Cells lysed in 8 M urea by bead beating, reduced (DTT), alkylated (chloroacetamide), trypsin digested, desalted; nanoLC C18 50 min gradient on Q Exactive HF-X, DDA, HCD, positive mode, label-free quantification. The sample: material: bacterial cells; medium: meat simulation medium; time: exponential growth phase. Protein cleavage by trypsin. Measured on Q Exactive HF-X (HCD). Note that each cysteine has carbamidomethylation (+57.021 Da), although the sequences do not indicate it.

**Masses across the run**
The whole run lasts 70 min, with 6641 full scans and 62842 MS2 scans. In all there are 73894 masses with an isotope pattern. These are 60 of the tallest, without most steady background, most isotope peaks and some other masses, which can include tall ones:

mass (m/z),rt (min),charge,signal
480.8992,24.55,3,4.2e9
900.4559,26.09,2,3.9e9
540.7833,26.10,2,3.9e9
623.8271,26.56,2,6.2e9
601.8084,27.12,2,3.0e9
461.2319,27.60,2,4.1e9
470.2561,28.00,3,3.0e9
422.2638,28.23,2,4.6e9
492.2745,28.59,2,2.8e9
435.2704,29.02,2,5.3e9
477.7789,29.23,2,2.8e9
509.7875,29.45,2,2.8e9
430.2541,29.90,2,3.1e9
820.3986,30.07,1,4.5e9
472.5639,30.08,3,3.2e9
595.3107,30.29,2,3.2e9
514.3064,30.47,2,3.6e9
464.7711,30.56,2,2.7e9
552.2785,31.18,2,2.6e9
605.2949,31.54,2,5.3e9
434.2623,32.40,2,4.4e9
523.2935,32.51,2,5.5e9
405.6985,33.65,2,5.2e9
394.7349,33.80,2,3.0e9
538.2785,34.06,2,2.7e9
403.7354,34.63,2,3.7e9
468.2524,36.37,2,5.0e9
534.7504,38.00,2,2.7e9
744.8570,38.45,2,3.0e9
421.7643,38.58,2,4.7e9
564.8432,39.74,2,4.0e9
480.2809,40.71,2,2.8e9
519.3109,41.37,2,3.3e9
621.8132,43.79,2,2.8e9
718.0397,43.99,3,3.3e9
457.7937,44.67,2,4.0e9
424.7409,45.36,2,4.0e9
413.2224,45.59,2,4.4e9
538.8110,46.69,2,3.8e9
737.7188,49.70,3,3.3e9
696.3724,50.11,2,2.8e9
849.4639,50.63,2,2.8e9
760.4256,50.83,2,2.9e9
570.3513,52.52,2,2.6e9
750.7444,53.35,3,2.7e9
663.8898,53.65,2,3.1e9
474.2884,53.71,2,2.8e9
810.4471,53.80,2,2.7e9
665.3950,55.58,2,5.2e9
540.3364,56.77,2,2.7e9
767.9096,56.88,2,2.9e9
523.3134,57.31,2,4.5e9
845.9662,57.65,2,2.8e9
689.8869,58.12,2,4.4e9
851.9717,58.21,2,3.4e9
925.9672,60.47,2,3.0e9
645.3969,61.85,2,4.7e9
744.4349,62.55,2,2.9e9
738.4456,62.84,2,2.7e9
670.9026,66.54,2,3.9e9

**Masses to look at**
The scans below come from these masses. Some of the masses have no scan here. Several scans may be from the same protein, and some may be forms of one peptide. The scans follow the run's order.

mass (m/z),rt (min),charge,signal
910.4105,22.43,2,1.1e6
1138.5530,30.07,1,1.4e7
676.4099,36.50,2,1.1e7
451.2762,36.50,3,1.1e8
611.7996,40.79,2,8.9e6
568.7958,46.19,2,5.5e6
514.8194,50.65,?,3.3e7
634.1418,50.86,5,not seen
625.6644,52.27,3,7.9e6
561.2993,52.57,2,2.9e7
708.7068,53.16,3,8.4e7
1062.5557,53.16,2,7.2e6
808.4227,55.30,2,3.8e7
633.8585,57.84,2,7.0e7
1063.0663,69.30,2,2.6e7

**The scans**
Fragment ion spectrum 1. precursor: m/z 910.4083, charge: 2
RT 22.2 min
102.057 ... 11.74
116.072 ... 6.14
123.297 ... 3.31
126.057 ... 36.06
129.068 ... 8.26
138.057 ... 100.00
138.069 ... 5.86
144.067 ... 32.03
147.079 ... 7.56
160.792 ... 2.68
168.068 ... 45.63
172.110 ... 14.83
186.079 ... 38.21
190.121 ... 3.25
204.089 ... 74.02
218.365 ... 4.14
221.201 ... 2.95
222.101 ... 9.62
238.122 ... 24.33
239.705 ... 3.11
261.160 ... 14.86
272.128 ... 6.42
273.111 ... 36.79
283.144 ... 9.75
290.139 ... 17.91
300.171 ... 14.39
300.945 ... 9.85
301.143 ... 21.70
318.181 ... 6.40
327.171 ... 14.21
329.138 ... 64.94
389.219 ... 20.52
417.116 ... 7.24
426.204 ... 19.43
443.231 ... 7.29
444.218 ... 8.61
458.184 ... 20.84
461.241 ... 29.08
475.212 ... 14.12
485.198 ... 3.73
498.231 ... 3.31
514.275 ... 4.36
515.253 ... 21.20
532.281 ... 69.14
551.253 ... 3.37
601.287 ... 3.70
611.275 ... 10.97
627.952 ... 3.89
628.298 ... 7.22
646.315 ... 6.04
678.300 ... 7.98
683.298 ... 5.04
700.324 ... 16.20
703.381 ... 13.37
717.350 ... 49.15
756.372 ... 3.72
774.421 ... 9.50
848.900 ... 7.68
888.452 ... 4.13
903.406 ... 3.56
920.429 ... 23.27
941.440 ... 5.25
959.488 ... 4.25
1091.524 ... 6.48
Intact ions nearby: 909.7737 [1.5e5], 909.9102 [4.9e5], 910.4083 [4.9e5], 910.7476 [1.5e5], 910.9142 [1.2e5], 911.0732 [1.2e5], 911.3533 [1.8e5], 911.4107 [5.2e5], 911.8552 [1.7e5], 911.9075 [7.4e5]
Proposed sequence: no peptide assigned

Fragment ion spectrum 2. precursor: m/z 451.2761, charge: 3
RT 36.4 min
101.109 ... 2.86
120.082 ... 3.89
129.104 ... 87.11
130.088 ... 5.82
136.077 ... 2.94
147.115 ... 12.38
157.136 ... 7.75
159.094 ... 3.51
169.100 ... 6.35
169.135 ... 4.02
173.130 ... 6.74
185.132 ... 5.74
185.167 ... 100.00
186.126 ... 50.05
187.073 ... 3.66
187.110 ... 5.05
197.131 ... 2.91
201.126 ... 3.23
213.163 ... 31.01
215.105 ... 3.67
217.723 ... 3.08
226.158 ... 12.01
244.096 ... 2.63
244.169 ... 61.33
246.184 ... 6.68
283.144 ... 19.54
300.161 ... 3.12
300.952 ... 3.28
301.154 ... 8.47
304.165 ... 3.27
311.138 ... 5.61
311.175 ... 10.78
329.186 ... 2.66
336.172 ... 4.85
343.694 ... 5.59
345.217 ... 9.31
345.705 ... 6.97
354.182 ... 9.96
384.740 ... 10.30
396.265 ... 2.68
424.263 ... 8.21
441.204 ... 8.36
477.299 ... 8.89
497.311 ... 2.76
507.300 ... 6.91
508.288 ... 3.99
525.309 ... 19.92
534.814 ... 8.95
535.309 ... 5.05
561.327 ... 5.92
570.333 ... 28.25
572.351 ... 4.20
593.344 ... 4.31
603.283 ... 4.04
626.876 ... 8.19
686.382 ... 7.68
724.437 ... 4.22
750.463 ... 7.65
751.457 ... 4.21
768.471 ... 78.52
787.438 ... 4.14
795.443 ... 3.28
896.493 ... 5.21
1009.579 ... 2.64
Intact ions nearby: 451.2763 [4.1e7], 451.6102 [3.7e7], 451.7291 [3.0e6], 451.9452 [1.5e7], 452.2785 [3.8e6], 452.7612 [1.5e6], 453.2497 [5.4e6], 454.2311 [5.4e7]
Proposed sequence: VLADGKPVNLTPK
Estimated confidence: 99%
Competing matches: -
From: Response regulator transcription factor (RAK27_17465, A0AAW9JV89)
Labelled peaks: 147.115 is y1+, 244.169 is y2+, 345.217 is y3+, 572.351 is y5+, 768.471 is y7+, 384.740 is y7++, 477.299 is y9++, 534.814 is y10++, 570.333 is y11++, 626.876 is y12++, 213.163 is b2+, 129.104 is y1-H2O+, 130.088 is y1-NH3+, 226.158 is y2-H2O+, 750.463 is y7-H2O+, 561.327 is y11-H2O++, 185.167 is a2+, 157.136 is int(LA-CO), 169.135 is int(PV-CO), 185.132 is int(LA), 186.126 is int(GK), 187.073 is int(AD), 197.131 is int(PV), 244.096 is int(ADG), 300.161 is int(LAD), 301.154 is int(DGK), 311.175 is int(PVN), 329.186 is int(NLT), 424.263 is int(PVNL), 525.309 is int(PVNLT), 101.109 is Imm-K

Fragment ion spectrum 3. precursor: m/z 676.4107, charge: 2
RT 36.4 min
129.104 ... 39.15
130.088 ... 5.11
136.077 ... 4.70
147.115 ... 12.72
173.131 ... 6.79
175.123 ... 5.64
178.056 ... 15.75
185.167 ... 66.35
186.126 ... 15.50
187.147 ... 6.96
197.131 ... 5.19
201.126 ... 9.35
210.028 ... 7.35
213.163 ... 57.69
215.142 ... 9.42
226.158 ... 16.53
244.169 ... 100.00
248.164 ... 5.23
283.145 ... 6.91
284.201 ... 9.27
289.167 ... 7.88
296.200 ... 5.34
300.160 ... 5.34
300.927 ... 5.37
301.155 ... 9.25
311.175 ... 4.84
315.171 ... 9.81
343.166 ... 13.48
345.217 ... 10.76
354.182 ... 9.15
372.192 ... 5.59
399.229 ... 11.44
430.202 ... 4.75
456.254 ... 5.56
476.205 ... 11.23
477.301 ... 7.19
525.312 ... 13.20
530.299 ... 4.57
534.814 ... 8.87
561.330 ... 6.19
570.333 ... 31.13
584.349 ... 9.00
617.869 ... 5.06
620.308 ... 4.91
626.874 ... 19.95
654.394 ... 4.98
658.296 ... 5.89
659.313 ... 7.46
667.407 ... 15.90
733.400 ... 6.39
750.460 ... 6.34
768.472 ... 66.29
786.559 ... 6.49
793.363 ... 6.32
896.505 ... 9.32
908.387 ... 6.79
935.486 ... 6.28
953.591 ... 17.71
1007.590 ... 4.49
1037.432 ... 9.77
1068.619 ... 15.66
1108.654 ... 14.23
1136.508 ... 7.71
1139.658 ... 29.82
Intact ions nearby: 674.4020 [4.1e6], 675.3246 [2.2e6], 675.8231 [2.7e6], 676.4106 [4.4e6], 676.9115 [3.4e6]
The same neutral mass as scan 2, at another charge and at about the same time. Recurring here: scan 2's y1+, y2+, y3+, y7+, y9++, y10++, y11++ and y12++.
Proposed sequence: VLADGKPVNLTPK
Estimated confidence: 99%
Competing matches: -
From: Response regulator transcription factor (RAK27_17465, A0AAW9JV89)
Labelled peaks: 147.115 is y1+, 244.169 is y2+, 345.217 is y3+, 768.472 is y7+, 953.591 is y9+, 477.301 is y9++, 1068.619 is y10+, 534.814 is y10++, 1139.658 is y11+, 570.333 is y11++, 626.874 is y12++, 213.163 is b2+, 284.201 is b3+, 399.229 is b4+, 456.254 is b5+, 584.349 is b6+, 1108.654 is b11+, 129.104 is y1-H2O+, 130.088 is y1-NH3+, 226.158 is y2-H2O+, 654.394 is y6-NH3+, 750.460 is y7-H2O+, 561.330 is y11-H2O++, 617.869 is y12-H2O++, 185.167 is a2+, 667.407 is precursor-H2O++, 186.126 is int(GK), 187.147 is int(LT-CO), 197.131 is int(PV), 215.142 is int(LT), 300.160 is int(LAD), 301.155 is int(DGK), 311.175 is int(PVN), 372.192 is int(ADGK), 525.312 is int(PVNLT)

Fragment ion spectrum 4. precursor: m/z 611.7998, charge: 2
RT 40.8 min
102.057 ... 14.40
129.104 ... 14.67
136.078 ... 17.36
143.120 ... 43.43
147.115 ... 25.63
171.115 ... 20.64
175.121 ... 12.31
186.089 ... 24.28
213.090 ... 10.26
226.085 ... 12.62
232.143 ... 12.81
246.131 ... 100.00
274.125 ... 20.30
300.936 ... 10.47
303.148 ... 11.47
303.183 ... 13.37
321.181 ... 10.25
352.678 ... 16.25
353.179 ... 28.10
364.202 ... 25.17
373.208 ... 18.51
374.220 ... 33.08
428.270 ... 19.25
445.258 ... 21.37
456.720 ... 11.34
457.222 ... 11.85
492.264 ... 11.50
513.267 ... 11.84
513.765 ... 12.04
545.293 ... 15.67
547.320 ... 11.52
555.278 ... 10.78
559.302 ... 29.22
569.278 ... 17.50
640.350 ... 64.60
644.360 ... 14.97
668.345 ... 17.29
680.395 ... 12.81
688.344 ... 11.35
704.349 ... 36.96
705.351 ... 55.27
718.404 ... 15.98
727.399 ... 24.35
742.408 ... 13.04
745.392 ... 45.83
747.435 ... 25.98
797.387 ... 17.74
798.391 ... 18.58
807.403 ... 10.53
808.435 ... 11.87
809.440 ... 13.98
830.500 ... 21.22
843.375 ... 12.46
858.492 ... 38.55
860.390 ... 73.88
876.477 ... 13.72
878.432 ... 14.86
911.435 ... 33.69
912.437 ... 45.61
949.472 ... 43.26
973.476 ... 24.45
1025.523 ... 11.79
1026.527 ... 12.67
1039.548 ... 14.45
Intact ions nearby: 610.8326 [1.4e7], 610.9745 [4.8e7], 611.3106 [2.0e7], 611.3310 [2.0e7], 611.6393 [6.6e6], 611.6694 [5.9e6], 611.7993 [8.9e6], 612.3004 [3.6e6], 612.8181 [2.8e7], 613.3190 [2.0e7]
Proposed sequence: CIACGLCQIK
Estimated confidence: 90%
Competing matches: -
From: Ferredoxin (RAK27_17480, A0AAW9K779)
Labelled peaks: 147.115 is y1+, 718.404 is y6+, 878.432 is y7+, 949.472 is y8+, 274.125 is b2+, 129.104 is y1-H2O+, 246.131 is a2+
Another precursor seems to contribute: YRPQVTILNGENAAAGR (3+), giving 175.121 is y1+, 232.143 is y2+, 303.183 is y3+, 374.220 is y4+, 445.258 is y5+, 545.293 is b4+, 559.302 is y6+, 644.360 is b5+, 688.344 is y7+, 858.492 is b7+

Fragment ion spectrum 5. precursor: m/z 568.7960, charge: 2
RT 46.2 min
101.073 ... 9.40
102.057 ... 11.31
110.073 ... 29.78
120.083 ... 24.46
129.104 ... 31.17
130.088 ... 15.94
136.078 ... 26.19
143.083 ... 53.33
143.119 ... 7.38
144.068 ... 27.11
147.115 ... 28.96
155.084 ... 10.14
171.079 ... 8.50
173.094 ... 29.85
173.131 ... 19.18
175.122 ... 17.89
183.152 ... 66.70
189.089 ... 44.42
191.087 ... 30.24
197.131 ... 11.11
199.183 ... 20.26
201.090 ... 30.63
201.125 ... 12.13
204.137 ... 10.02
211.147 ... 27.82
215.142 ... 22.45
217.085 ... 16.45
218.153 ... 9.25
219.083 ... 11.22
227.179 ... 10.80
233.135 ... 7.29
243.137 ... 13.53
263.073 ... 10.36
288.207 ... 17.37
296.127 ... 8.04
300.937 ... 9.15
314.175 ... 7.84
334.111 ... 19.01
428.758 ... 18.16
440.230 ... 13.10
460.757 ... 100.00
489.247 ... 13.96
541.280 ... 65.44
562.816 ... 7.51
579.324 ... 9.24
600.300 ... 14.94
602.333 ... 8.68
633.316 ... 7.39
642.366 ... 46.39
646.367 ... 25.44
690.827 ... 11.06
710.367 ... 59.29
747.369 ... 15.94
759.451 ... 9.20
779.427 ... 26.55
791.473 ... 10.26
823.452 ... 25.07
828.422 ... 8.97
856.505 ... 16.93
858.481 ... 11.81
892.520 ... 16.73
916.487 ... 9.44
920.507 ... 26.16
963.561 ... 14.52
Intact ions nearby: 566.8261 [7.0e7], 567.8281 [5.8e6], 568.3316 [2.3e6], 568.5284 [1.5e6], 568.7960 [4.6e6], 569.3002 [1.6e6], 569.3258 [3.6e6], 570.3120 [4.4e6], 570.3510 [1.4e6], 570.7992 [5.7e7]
Proposed sequence: DTPIMM[Oxidation]LTAK
Estimated confidence: 98%
Competing matches: -
From: Response regulator transcription factor (RAK27_17465, A0AAW9JV89)
Labelled peaks: 147.115 is y1+, 218.153 is y2+, 579.324 is y5+, 710.367 is y6+, 823.452 is y7+, 920.507 is y8+, 460.757 is y8++, 217.085 is b2+, 129.104 is y1-H2O+, 130.088 is y1-NH3+, 201.125 is y2-NH3+, 646.367 is y6-CH4SO+, 759.451 is y7-CH4SO+, 856.505 is y8-CH4SO+, 428.758 is y8-CH4SO++, 296.127 is b3-H2O+, 189.089 is a2+

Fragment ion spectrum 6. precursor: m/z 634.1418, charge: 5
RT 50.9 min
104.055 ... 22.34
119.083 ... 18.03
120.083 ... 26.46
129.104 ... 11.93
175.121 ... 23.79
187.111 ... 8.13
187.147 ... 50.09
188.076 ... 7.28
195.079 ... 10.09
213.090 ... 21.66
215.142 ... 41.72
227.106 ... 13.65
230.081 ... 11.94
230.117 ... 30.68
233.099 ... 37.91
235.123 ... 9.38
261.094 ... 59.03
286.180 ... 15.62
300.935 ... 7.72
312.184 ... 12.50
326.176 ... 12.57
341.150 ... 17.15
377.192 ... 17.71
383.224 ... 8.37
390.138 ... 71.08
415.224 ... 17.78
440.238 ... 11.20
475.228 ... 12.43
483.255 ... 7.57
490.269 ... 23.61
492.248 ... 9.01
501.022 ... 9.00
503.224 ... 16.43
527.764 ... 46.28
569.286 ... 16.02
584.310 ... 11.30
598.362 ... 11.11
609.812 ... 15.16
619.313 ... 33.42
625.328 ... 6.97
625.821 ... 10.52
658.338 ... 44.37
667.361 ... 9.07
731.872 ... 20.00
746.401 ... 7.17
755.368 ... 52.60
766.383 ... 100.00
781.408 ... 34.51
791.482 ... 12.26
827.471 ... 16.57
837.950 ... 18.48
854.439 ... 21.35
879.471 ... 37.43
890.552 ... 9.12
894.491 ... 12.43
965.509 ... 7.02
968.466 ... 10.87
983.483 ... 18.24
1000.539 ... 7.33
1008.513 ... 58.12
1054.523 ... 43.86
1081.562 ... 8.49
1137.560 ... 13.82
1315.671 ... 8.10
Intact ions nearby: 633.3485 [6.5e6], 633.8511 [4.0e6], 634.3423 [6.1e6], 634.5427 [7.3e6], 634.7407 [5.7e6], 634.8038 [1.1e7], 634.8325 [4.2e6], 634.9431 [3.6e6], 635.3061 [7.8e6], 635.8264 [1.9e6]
Proposed sequence: TQSAKPITPENPDLIVFPHIEVDNQAHR
Estimated confidence: 90%
Competing matches: -
From: Response regulator transcription factor (RAK27_17465, A0AAW9JV89)
Labelled peaks: 175.121 is y1+, 312.184 is y2+, 383.224 is y3+, 625.328 is y5+, 968.466 is y8+, 1081.562 is y9+, 609.812 is y10++, 1315.671 is y11+, 658.338 is y11++, 731.872 is y12++, 781.408 is y13++, 837.950 is y14++, 894.491 is y15++, 1000.539 is y17++, 667.361 is y17+++, 230.117 is b2+, 827.471 is b8+, 584.310 is b11++, 213.090 is b2-NH3+, 326.176 is int(PDL), 341.150 is int(PEN), 120.083 is Imm-F
Another precursor seems to contribute: MEEIFEISDR (2+), giving 261.094 is b2+, 390.138 is b3+, 490.269 is y4+, 503.224 is b4+, 619.313 is y5+, 766.383 is y6+, 879.471 is y7+, 1008.513 is y8+, 1137.560 is y9+

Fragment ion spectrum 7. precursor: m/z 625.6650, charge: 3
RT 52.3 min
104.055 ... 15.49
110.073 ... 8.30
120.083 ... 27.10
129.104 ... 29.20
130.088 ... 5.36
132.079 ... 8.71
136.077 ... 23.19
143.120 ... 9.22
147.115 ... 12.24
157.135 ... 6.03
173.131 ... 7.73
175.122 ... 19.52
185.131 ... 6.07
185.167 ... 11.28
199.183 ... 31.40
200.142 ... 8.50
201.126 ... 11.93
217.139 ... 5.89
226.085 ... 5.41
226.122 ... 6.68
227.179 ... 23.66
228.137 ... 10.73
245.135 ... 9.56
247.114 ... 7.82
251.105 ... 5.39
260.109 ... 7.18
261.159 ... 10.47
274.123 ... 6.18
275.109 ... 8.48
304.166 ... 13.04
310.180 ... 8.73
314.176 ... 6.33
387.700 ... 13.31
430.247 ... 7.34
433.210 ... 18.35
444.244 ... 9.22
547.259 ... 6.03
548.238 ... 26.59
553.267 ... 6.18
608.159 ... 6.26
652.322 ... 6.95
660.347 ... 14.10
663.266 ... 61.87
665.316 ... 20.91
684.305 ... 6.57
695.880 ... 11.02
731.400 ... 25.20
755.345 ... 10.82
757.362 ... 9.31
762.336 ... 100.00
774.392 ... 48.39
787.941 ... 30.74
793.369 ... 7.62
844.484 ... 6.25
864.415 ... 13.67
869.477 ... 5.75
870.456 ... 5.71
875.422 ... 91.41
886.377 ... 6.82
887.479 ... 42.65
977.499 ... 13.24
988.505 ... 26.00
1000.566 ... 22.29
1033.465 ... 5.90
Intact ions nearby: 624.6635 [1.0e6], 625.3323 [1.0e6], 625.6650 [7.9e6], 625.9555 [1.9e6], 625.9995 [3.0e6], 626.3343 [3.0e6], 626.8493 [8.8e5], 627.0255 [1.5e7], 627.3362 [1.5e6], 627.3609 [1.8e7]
Proposed sequence: MKTDAINILIVDDEER
Estimated confidence: 99%
Competing matches: -
From: Response regulator transcription factor (RAK27_17465, A0AAW9JV89)
Labelled peaks: 175.122 is y1+, 304.166 is y2+, 433.210 is y3+, 548.238 is y4+, 663.266 is y5+, 762.336 is y6+, 875.422 is y7+, 988.505 is y8+, 547.259 is b5+, 660.347 is b6+, 774.392 is b7+, 387.700 is b7++, 887.479 is b8+, 444.244 is b8++, 1000.566 is b9+, 757.362 is b7-NH3+, 870.456 is b8-NH3+, 157.135 is int(AI-CO), 185.131 is int(AI), 199.183 is int(IL-CO), 200.142 is int(IN-CO), 227.179 is int(IL), 228.137 is int(IN), 104.055 is Imm-M

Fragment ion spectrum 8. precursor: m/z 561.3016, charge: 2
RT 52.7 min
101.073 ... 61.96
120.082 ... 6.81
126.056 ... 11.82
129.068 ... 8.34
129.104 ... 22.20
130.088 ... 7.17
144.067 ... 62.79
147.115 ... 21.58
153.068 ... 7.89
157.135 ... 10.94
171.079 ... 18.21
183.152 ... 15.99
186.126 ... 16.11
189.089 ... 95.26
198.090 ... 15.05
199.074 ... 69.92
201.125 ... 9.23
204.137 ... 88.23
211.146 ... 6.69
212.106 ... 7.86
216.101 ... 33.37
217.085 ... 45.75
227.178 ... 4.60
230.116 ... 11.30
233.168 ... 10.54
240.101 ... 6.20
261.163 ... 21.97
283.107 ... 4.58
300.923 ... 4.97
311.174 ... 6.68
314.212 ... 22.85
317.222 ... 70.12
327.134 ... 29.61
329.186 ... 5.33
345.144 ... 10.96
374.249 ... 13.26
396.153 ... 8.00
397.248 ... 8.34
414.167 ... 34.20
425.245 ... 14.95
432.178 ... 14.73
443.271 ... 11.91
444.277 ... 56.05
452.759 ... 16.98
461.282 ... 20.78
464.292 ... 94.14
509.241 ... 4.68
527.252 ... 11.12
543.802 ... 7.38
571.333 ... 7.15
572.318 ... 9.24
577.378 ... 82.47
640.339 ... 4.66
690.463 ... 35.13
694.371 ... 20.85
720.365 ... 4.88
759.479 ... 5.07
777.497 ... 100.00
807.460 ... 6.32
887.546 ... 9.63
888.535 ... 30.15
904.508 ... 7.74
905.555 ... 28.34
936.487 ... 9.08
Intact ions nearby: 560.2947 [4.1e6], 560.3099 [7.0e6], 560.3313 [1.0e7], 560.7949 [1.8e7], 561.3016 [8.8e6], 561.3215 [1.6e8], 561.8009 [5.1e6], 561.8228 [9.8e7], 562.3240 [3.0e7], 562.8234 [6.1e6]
Proposed sequence: DTPIMMLTAK via the M+1 peak
Estimated confidence: 75%
Competing matches: something else (25%)
From: Response regulator transcription factor (RAK27_17465, A0AAW9JV89), if the peptide is right
Labelled peaks: 147.115 is y1+, 694.371 is y6+, 807.460 is y7+, 904.508 is y8+, 452.759 is y8++, 217.085 is b2+, 129.104 is y1-H2O+, 130.088 is y1-NH3+, 201.125 is y2-NH3+, 199.074 is b2-H2O+, 189.089 is a2+

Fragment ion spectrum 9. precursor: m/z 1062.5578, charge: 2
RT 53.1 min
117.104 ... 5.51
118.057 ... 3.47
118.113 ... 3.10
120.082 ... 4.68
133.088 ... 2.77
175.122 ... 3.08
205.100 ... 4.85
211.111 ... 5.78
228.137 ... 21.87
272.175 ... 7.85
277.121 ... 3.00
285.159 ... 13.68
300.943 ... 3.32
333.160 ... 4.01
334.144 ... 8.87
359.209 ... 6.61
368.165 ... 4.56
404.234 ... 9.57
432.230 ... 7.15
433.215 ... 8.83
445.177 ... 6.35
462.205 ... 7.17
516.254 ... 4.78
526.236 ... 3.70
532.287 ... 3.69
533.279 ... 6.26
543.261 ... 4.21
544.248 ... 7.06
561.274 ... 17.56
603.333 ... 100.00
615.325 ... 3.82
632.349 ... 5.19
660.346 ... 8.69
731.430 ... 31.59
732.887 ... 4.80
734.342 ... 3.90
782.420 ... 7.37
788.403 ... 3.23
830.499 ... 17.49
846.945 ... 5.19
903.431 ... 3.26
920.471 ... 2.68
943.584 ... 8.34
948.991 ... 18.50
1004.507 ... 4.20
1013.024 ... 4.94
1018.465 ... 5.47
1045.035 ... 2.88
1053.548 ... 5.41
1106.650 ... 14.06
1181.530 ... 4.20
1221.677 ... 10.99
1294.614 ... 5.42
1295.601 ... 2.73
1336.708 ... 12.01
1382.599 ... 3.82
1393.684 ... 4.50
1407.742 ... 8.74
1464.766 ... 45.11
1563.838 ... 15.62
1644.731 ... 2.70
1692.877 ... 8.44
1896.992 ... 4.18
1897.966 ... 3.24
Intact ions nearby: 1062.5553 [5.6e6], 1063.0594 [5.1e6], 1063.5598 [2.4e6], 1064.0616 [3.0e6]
Proposed sequence: VQGFEVGADDYIVKPFSPR
Estimated confidence: 99%
Competing matches: -
From: Response regulator transcription factor (RAK27_17465, A0AAW9JV89)
Labelled peaks: 175.122 is y1+, 272.175 is y2+, 359.209 is y3+, 603.333 is y5+, 731.430 is y6+, 830.499 is y7+, 943.584 is y8+, 1106.650 is y9+, 1221.677 is y10+, 1336.708 is y11+, 1407.742 is y12+, 1464.766 is y13+, 732.887 is y13++, 1563.838 is y14+, 782.420 is y14++, 1692.877 is y15+, 846.945 is y15++, 920.471 is y16++, 948.991 is y17++, 1013.024 is y18++, 228.137 is b2+, 285.159 is b3+, 432.230 is b4+, 561.274 is b5+, 660.346 is b6+, 788.403 is b8+, 903.431 is b9+, 1018.465 is b10+, 1181.530 is b11+, 1294.614 is b12+, 1393.684 is b13+, 1004.507 is y18-NH3++, 211.111 is b2-NH3+, 543.261 is b5-H2O+, 544.248 is b5-NH3+, 404.234 is a4+, 533.279 is a5+, 632.349 is a6+, 1053.548 is precursor-H2O++, 205.100 is int(GF), 277.121 is int(FE), 333.160 is int(QGF), 334.144 is int(GFE), 433.215 is int(GFEV), 462.205 is int(QGFE), 120.082 is Imm-F

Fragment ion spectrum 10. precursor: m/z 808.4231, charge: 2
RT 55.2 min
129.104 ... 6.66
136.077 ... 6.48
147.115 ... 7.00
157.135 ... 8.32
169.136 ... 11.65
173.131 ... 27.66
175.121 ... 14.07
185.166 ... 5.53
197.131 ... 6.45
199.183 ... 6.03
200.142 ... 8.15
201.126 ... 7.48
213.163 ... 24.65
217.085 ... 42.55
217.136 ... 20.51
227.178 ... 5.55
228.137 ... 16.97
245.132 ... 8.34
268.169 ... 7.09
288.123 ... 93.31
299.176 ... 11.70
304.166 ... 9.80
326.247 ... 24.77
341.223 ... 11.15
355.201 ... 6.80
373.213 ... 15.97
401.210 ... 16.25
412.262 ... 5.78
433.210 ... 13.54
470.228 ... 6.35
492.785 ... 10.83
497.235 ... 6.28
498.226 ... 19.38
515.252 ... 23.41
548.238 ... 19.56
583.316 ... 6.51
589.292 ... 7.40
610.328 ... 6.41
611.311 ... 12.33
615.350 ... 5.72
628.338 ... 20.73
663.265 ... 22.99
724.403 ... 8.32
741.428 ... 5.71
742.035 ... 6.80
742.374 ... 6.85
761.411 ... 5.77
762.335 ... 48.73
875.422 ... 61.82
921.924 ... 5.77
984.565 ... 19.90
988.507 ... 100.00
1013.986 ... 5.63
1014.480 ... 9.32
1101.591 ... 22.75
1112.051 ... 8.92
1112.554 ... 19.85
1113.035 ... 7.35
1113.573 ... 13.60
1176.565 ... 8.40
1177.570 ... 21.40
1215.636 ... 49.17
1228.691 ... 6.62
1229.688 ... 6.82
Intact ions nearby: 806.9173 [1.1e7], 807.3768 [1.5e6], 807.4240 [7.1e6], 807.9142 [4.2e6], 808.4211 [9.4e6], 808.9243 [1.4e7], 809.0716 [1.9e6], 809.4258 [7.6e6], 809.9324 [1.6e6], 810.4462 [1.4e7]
Against scan 7, this peptide measures about 259.14 Da lighter. The peaks in common include that scan's y1+, y2+, y3+, y4+, y5+, y6+, y7+ and y8+. Shifted by that mass: that scan's b5+ to 288.123 (b3+ here), b6+ to 401.210 (b4+ here), b7+ to 515.252 (b5+ here), b8+ to 628.338 (b6+ here), b9+ to 741.428 (b7+ here).
Proposed sequence: TDAINILIVDDEER
Estimated confidence: 99%
Competing matches: -
From: Response regulator transcription factor (RAK27_17465, A0AAW9JV89)
Labelled peaks: 175.121 is y1+, 304.166 is y2+, 433.210 is y3+, 548.238 is y4+, 663.265 is y5+, 762.335 is y6+, 875.422 is y7+, 988.507 is y8+, 1101.591 is y9+, 1215.636 is y10+, 217.085 is b2+, 288.123 is b3+, 401.210 is b4+, 515.252 is b5+, 628.338 is b6+, 741.428 is b7+, 498.226 is b5-NH3+, 610.328 is b6-H2O+, 611.311 is b6-NH3+, 724.403 is b7-NH3+, 373.213 is a4+, 185.166 is int(IV-CO), 199.183 is int(IL-CO), 200.142 is int(IN-CO), 213.163 is int(IV), 227.178 is int(IL), 228.137 is int(IN), 299.176 is int(AIN), 326.247 is int(LIV), 341.223 is int(INI), 412.262 is int(AINI)

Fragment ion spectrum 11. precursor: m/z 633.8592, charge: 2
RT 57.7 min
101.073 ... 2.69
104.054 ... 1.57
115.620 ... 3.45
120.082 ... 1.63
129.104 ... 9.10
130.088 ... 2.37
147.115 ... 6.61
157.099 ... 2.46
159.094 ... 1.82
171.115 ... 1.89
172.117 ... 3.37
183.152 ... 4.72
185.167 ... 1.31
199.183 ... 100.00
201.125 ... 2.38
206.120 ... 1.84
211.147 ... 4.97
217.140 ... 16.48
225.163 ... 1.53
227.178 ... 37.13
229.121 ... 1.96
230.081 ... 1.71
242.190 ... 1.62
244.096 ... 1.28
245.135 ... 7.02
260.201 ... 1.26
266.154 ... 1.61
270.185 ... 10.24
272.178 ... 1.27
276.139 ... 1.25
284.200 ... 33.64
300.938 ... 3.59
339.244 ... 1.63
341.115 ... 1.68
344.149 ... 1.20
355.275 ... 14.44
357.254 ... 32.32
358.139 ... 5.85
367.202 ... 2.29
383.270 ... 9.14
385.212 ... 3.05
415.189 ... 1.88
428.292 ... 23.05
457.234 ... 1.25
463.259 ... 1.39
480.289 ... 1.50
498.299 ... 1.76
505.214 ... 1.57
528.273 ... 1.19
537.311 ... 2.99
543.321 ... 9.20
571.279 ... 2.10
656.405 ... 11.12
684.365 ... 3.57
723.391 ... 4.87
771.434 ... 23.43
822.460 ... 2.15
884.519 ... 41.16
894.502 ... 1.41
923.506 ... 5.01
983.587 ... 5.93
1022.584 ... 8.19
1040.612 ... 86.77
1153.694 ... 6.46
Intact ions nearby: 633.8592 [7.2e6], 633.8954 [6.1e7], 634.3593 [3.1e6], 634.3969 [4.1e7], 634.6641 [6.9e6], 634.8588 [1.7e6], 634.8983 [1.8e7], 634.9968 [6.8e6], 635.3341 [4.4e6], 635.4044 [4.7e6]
Proposed sequence: MIVTVWGLGYK
Estimated confidence: 90%
Competing matches: -
From: Response regulator transcription factor (RAK27_17465, A0AAW9JV89)
Labelled peaks: 147.115 is y1+, 367.202 is y3+, 480.289 is y4+, 537.311 is y5+, 723.391 is y6+, 822.460 is y7+, 923.506 is y8+, 1022.584 is y9+, 245.135 is b2+, 129.104 is y1-H2O+, 130.088 is y1-NH3+, 463.259 is y4-NH3+, 217.140 is a2+, 104.054 is Imm-M, 159.094 is Imm-W
Another precursor seems to contribute: IIGVLDIDAPIK (2+), giving 227.178 is b2+, 260.201 is y2+, 284.200 is b3+, 357.254 is y3+, 383.270 is b4+, 428.292 is y4+, 543.321 is y5+, 656.405 is y6+, 771.434 is y7+, 884.519 is y8+, 983.587 is y9+, 1040.612 is y10+, 1153.694 is y11+

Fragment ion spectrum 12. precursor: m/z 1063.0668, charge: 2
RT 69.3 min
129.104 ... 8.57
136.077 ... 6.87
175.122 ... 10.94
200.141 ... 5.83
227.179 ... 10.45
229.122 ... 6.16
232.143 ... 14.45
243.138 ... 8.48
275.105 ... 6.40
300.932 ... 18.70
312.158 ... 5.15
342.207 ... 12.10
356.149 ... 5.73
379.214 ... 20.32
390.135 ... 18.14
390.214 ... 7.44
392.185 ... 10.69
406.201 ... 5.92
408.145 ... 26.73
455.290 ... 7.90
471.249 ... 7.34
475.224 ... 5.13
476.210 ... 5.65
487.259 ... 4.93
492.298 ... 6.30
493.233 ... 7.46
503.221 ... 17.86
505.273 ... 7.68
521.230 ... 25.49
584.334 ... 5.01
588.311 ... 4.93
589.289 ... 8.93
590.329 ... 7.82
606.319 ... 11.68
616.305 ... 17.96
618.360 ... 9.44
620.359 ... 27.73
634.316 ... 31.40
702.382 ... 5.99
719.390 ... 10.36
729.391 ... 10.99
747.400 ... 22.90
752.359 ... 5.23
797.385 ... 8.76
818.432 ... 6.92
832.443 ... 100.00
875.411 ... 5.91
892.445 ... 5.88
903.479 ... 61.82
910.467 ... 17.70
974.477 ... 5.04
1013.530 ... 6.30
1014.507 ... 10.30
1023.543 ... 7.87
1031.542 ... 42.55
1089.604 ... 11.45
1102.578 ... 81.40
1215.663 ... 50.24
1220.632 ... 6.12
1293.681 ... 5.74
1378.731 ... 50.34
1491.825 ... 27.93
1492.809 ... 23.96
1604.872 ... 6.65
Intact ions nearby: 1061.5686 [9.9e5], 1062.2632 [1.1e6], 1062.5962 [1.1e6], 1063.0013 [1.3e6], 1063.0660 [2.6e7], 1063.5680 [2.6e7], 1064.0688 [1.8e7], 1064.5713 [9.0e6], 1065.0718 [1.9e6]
Proposed sequence: EYDLLLYLAQAPDQIFGR
Estimated confidence: 99%
Competing matches: -
From: Response regulator transcription factor (RAK27_17465, A0AAW9JV89)
Labelled peaks: 175.122 is y1+, 232.143 is y2+, 379.214 is y3+, 492.298 is y4+, 620.359 is y5+, 832.443 is y7+, 903.479 is y8+, 1031.542 is y9+, 1102.578 is y10+, 1215.663 is y11+, 1378.731 is y12+, 1491.825 is y13+, 408.145 is b3+, 521.230 is b4+, 634.316 is b5+, 747.400 is b6+, 910.467 is b7+, 1023.543 is b8+, 1293.681 is b11+, 1013.530 is y9-H2O+, 1014.507 is y9-NH3+, 275.105 is b2-H2O+, 390.135 is b3-H2O+, 503.221 is b4-H2O+, 616.305 is b5-H2O+, 729.391 is b6-H2O+, 493.233 is a4+, 606.319 is a5+, 227.179 is int(LL), 229.122 is int(DL), 342.207 is int(DLL), 392.185 is int(YDL), 455.290 is int(DLLL), 505.273 is int(YDLL), 136.077 is Imm-Y

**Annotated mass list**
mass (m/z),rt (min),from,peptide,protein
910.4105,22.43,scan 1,unknown,-
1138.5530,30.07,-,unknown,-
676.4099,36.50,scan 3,VLADGKPVNLTPK,Response regulator transcription factor (A0AAW9JV89)
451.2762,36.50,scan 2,VLADGKPVNLTPK,Response regulator transcription factor (A0AAW9JV89)
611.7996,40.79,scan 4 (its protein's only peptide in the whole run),CIACGLCQIK,Ferredoxin (A0AAW9K779) (rests on one peptide)
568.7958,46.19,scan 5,DTPIMM[Oxidation]LTAK,Response regulator transcription factor (A0AAW9JV89)
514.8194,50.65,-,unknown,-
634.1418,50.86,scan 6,TQSAKPITPENPDLIVFPHIEVDNQAHR,Response regulator transcription factor (A0AAW9JV89)
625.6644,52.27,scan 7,MKTDAINILIVDDEER,Response regulator transcription factor (A0AAW9JV89)
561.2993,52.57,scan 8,DTPIMMLTAK via the M+1 peak (uncertain),"Response regulator transcription factor (A0AAW9JV89), if the peptide is right"
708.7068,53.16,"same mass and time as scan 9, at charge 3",VQGFEVGADDYIVKPFSPR,Response regulator transcription factor (A0AAW9JV89)
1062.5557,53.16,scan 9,VQGFEVGADDYIVKPFSPR,Response regulator transcription factor (A0AAW9JV89)
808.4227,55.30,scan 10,TDAINILIVDDEER,Response regulator transcription factor (A0AAW9JV89)
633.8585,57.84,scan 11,MIVTVWGLGYK,Response regulator transcription factor (A0AAW9JV89)
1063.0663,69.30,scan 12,EYDLLLYLAQAPDQIFGR,Response regulator transcription factor (A0AAW9JV89)

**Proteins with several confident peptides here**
- Scans 2, 3, 5, 6, 7, 9, 10, 11 and 12: 8 peptides of Response regulator transcription factor (RAK27_17465, A0AAW9JV89). These scans cover residues 1-16, 76-85, 92-110, 123-181 and 221-231 of its 240 residues. Scan 8 may belong here too.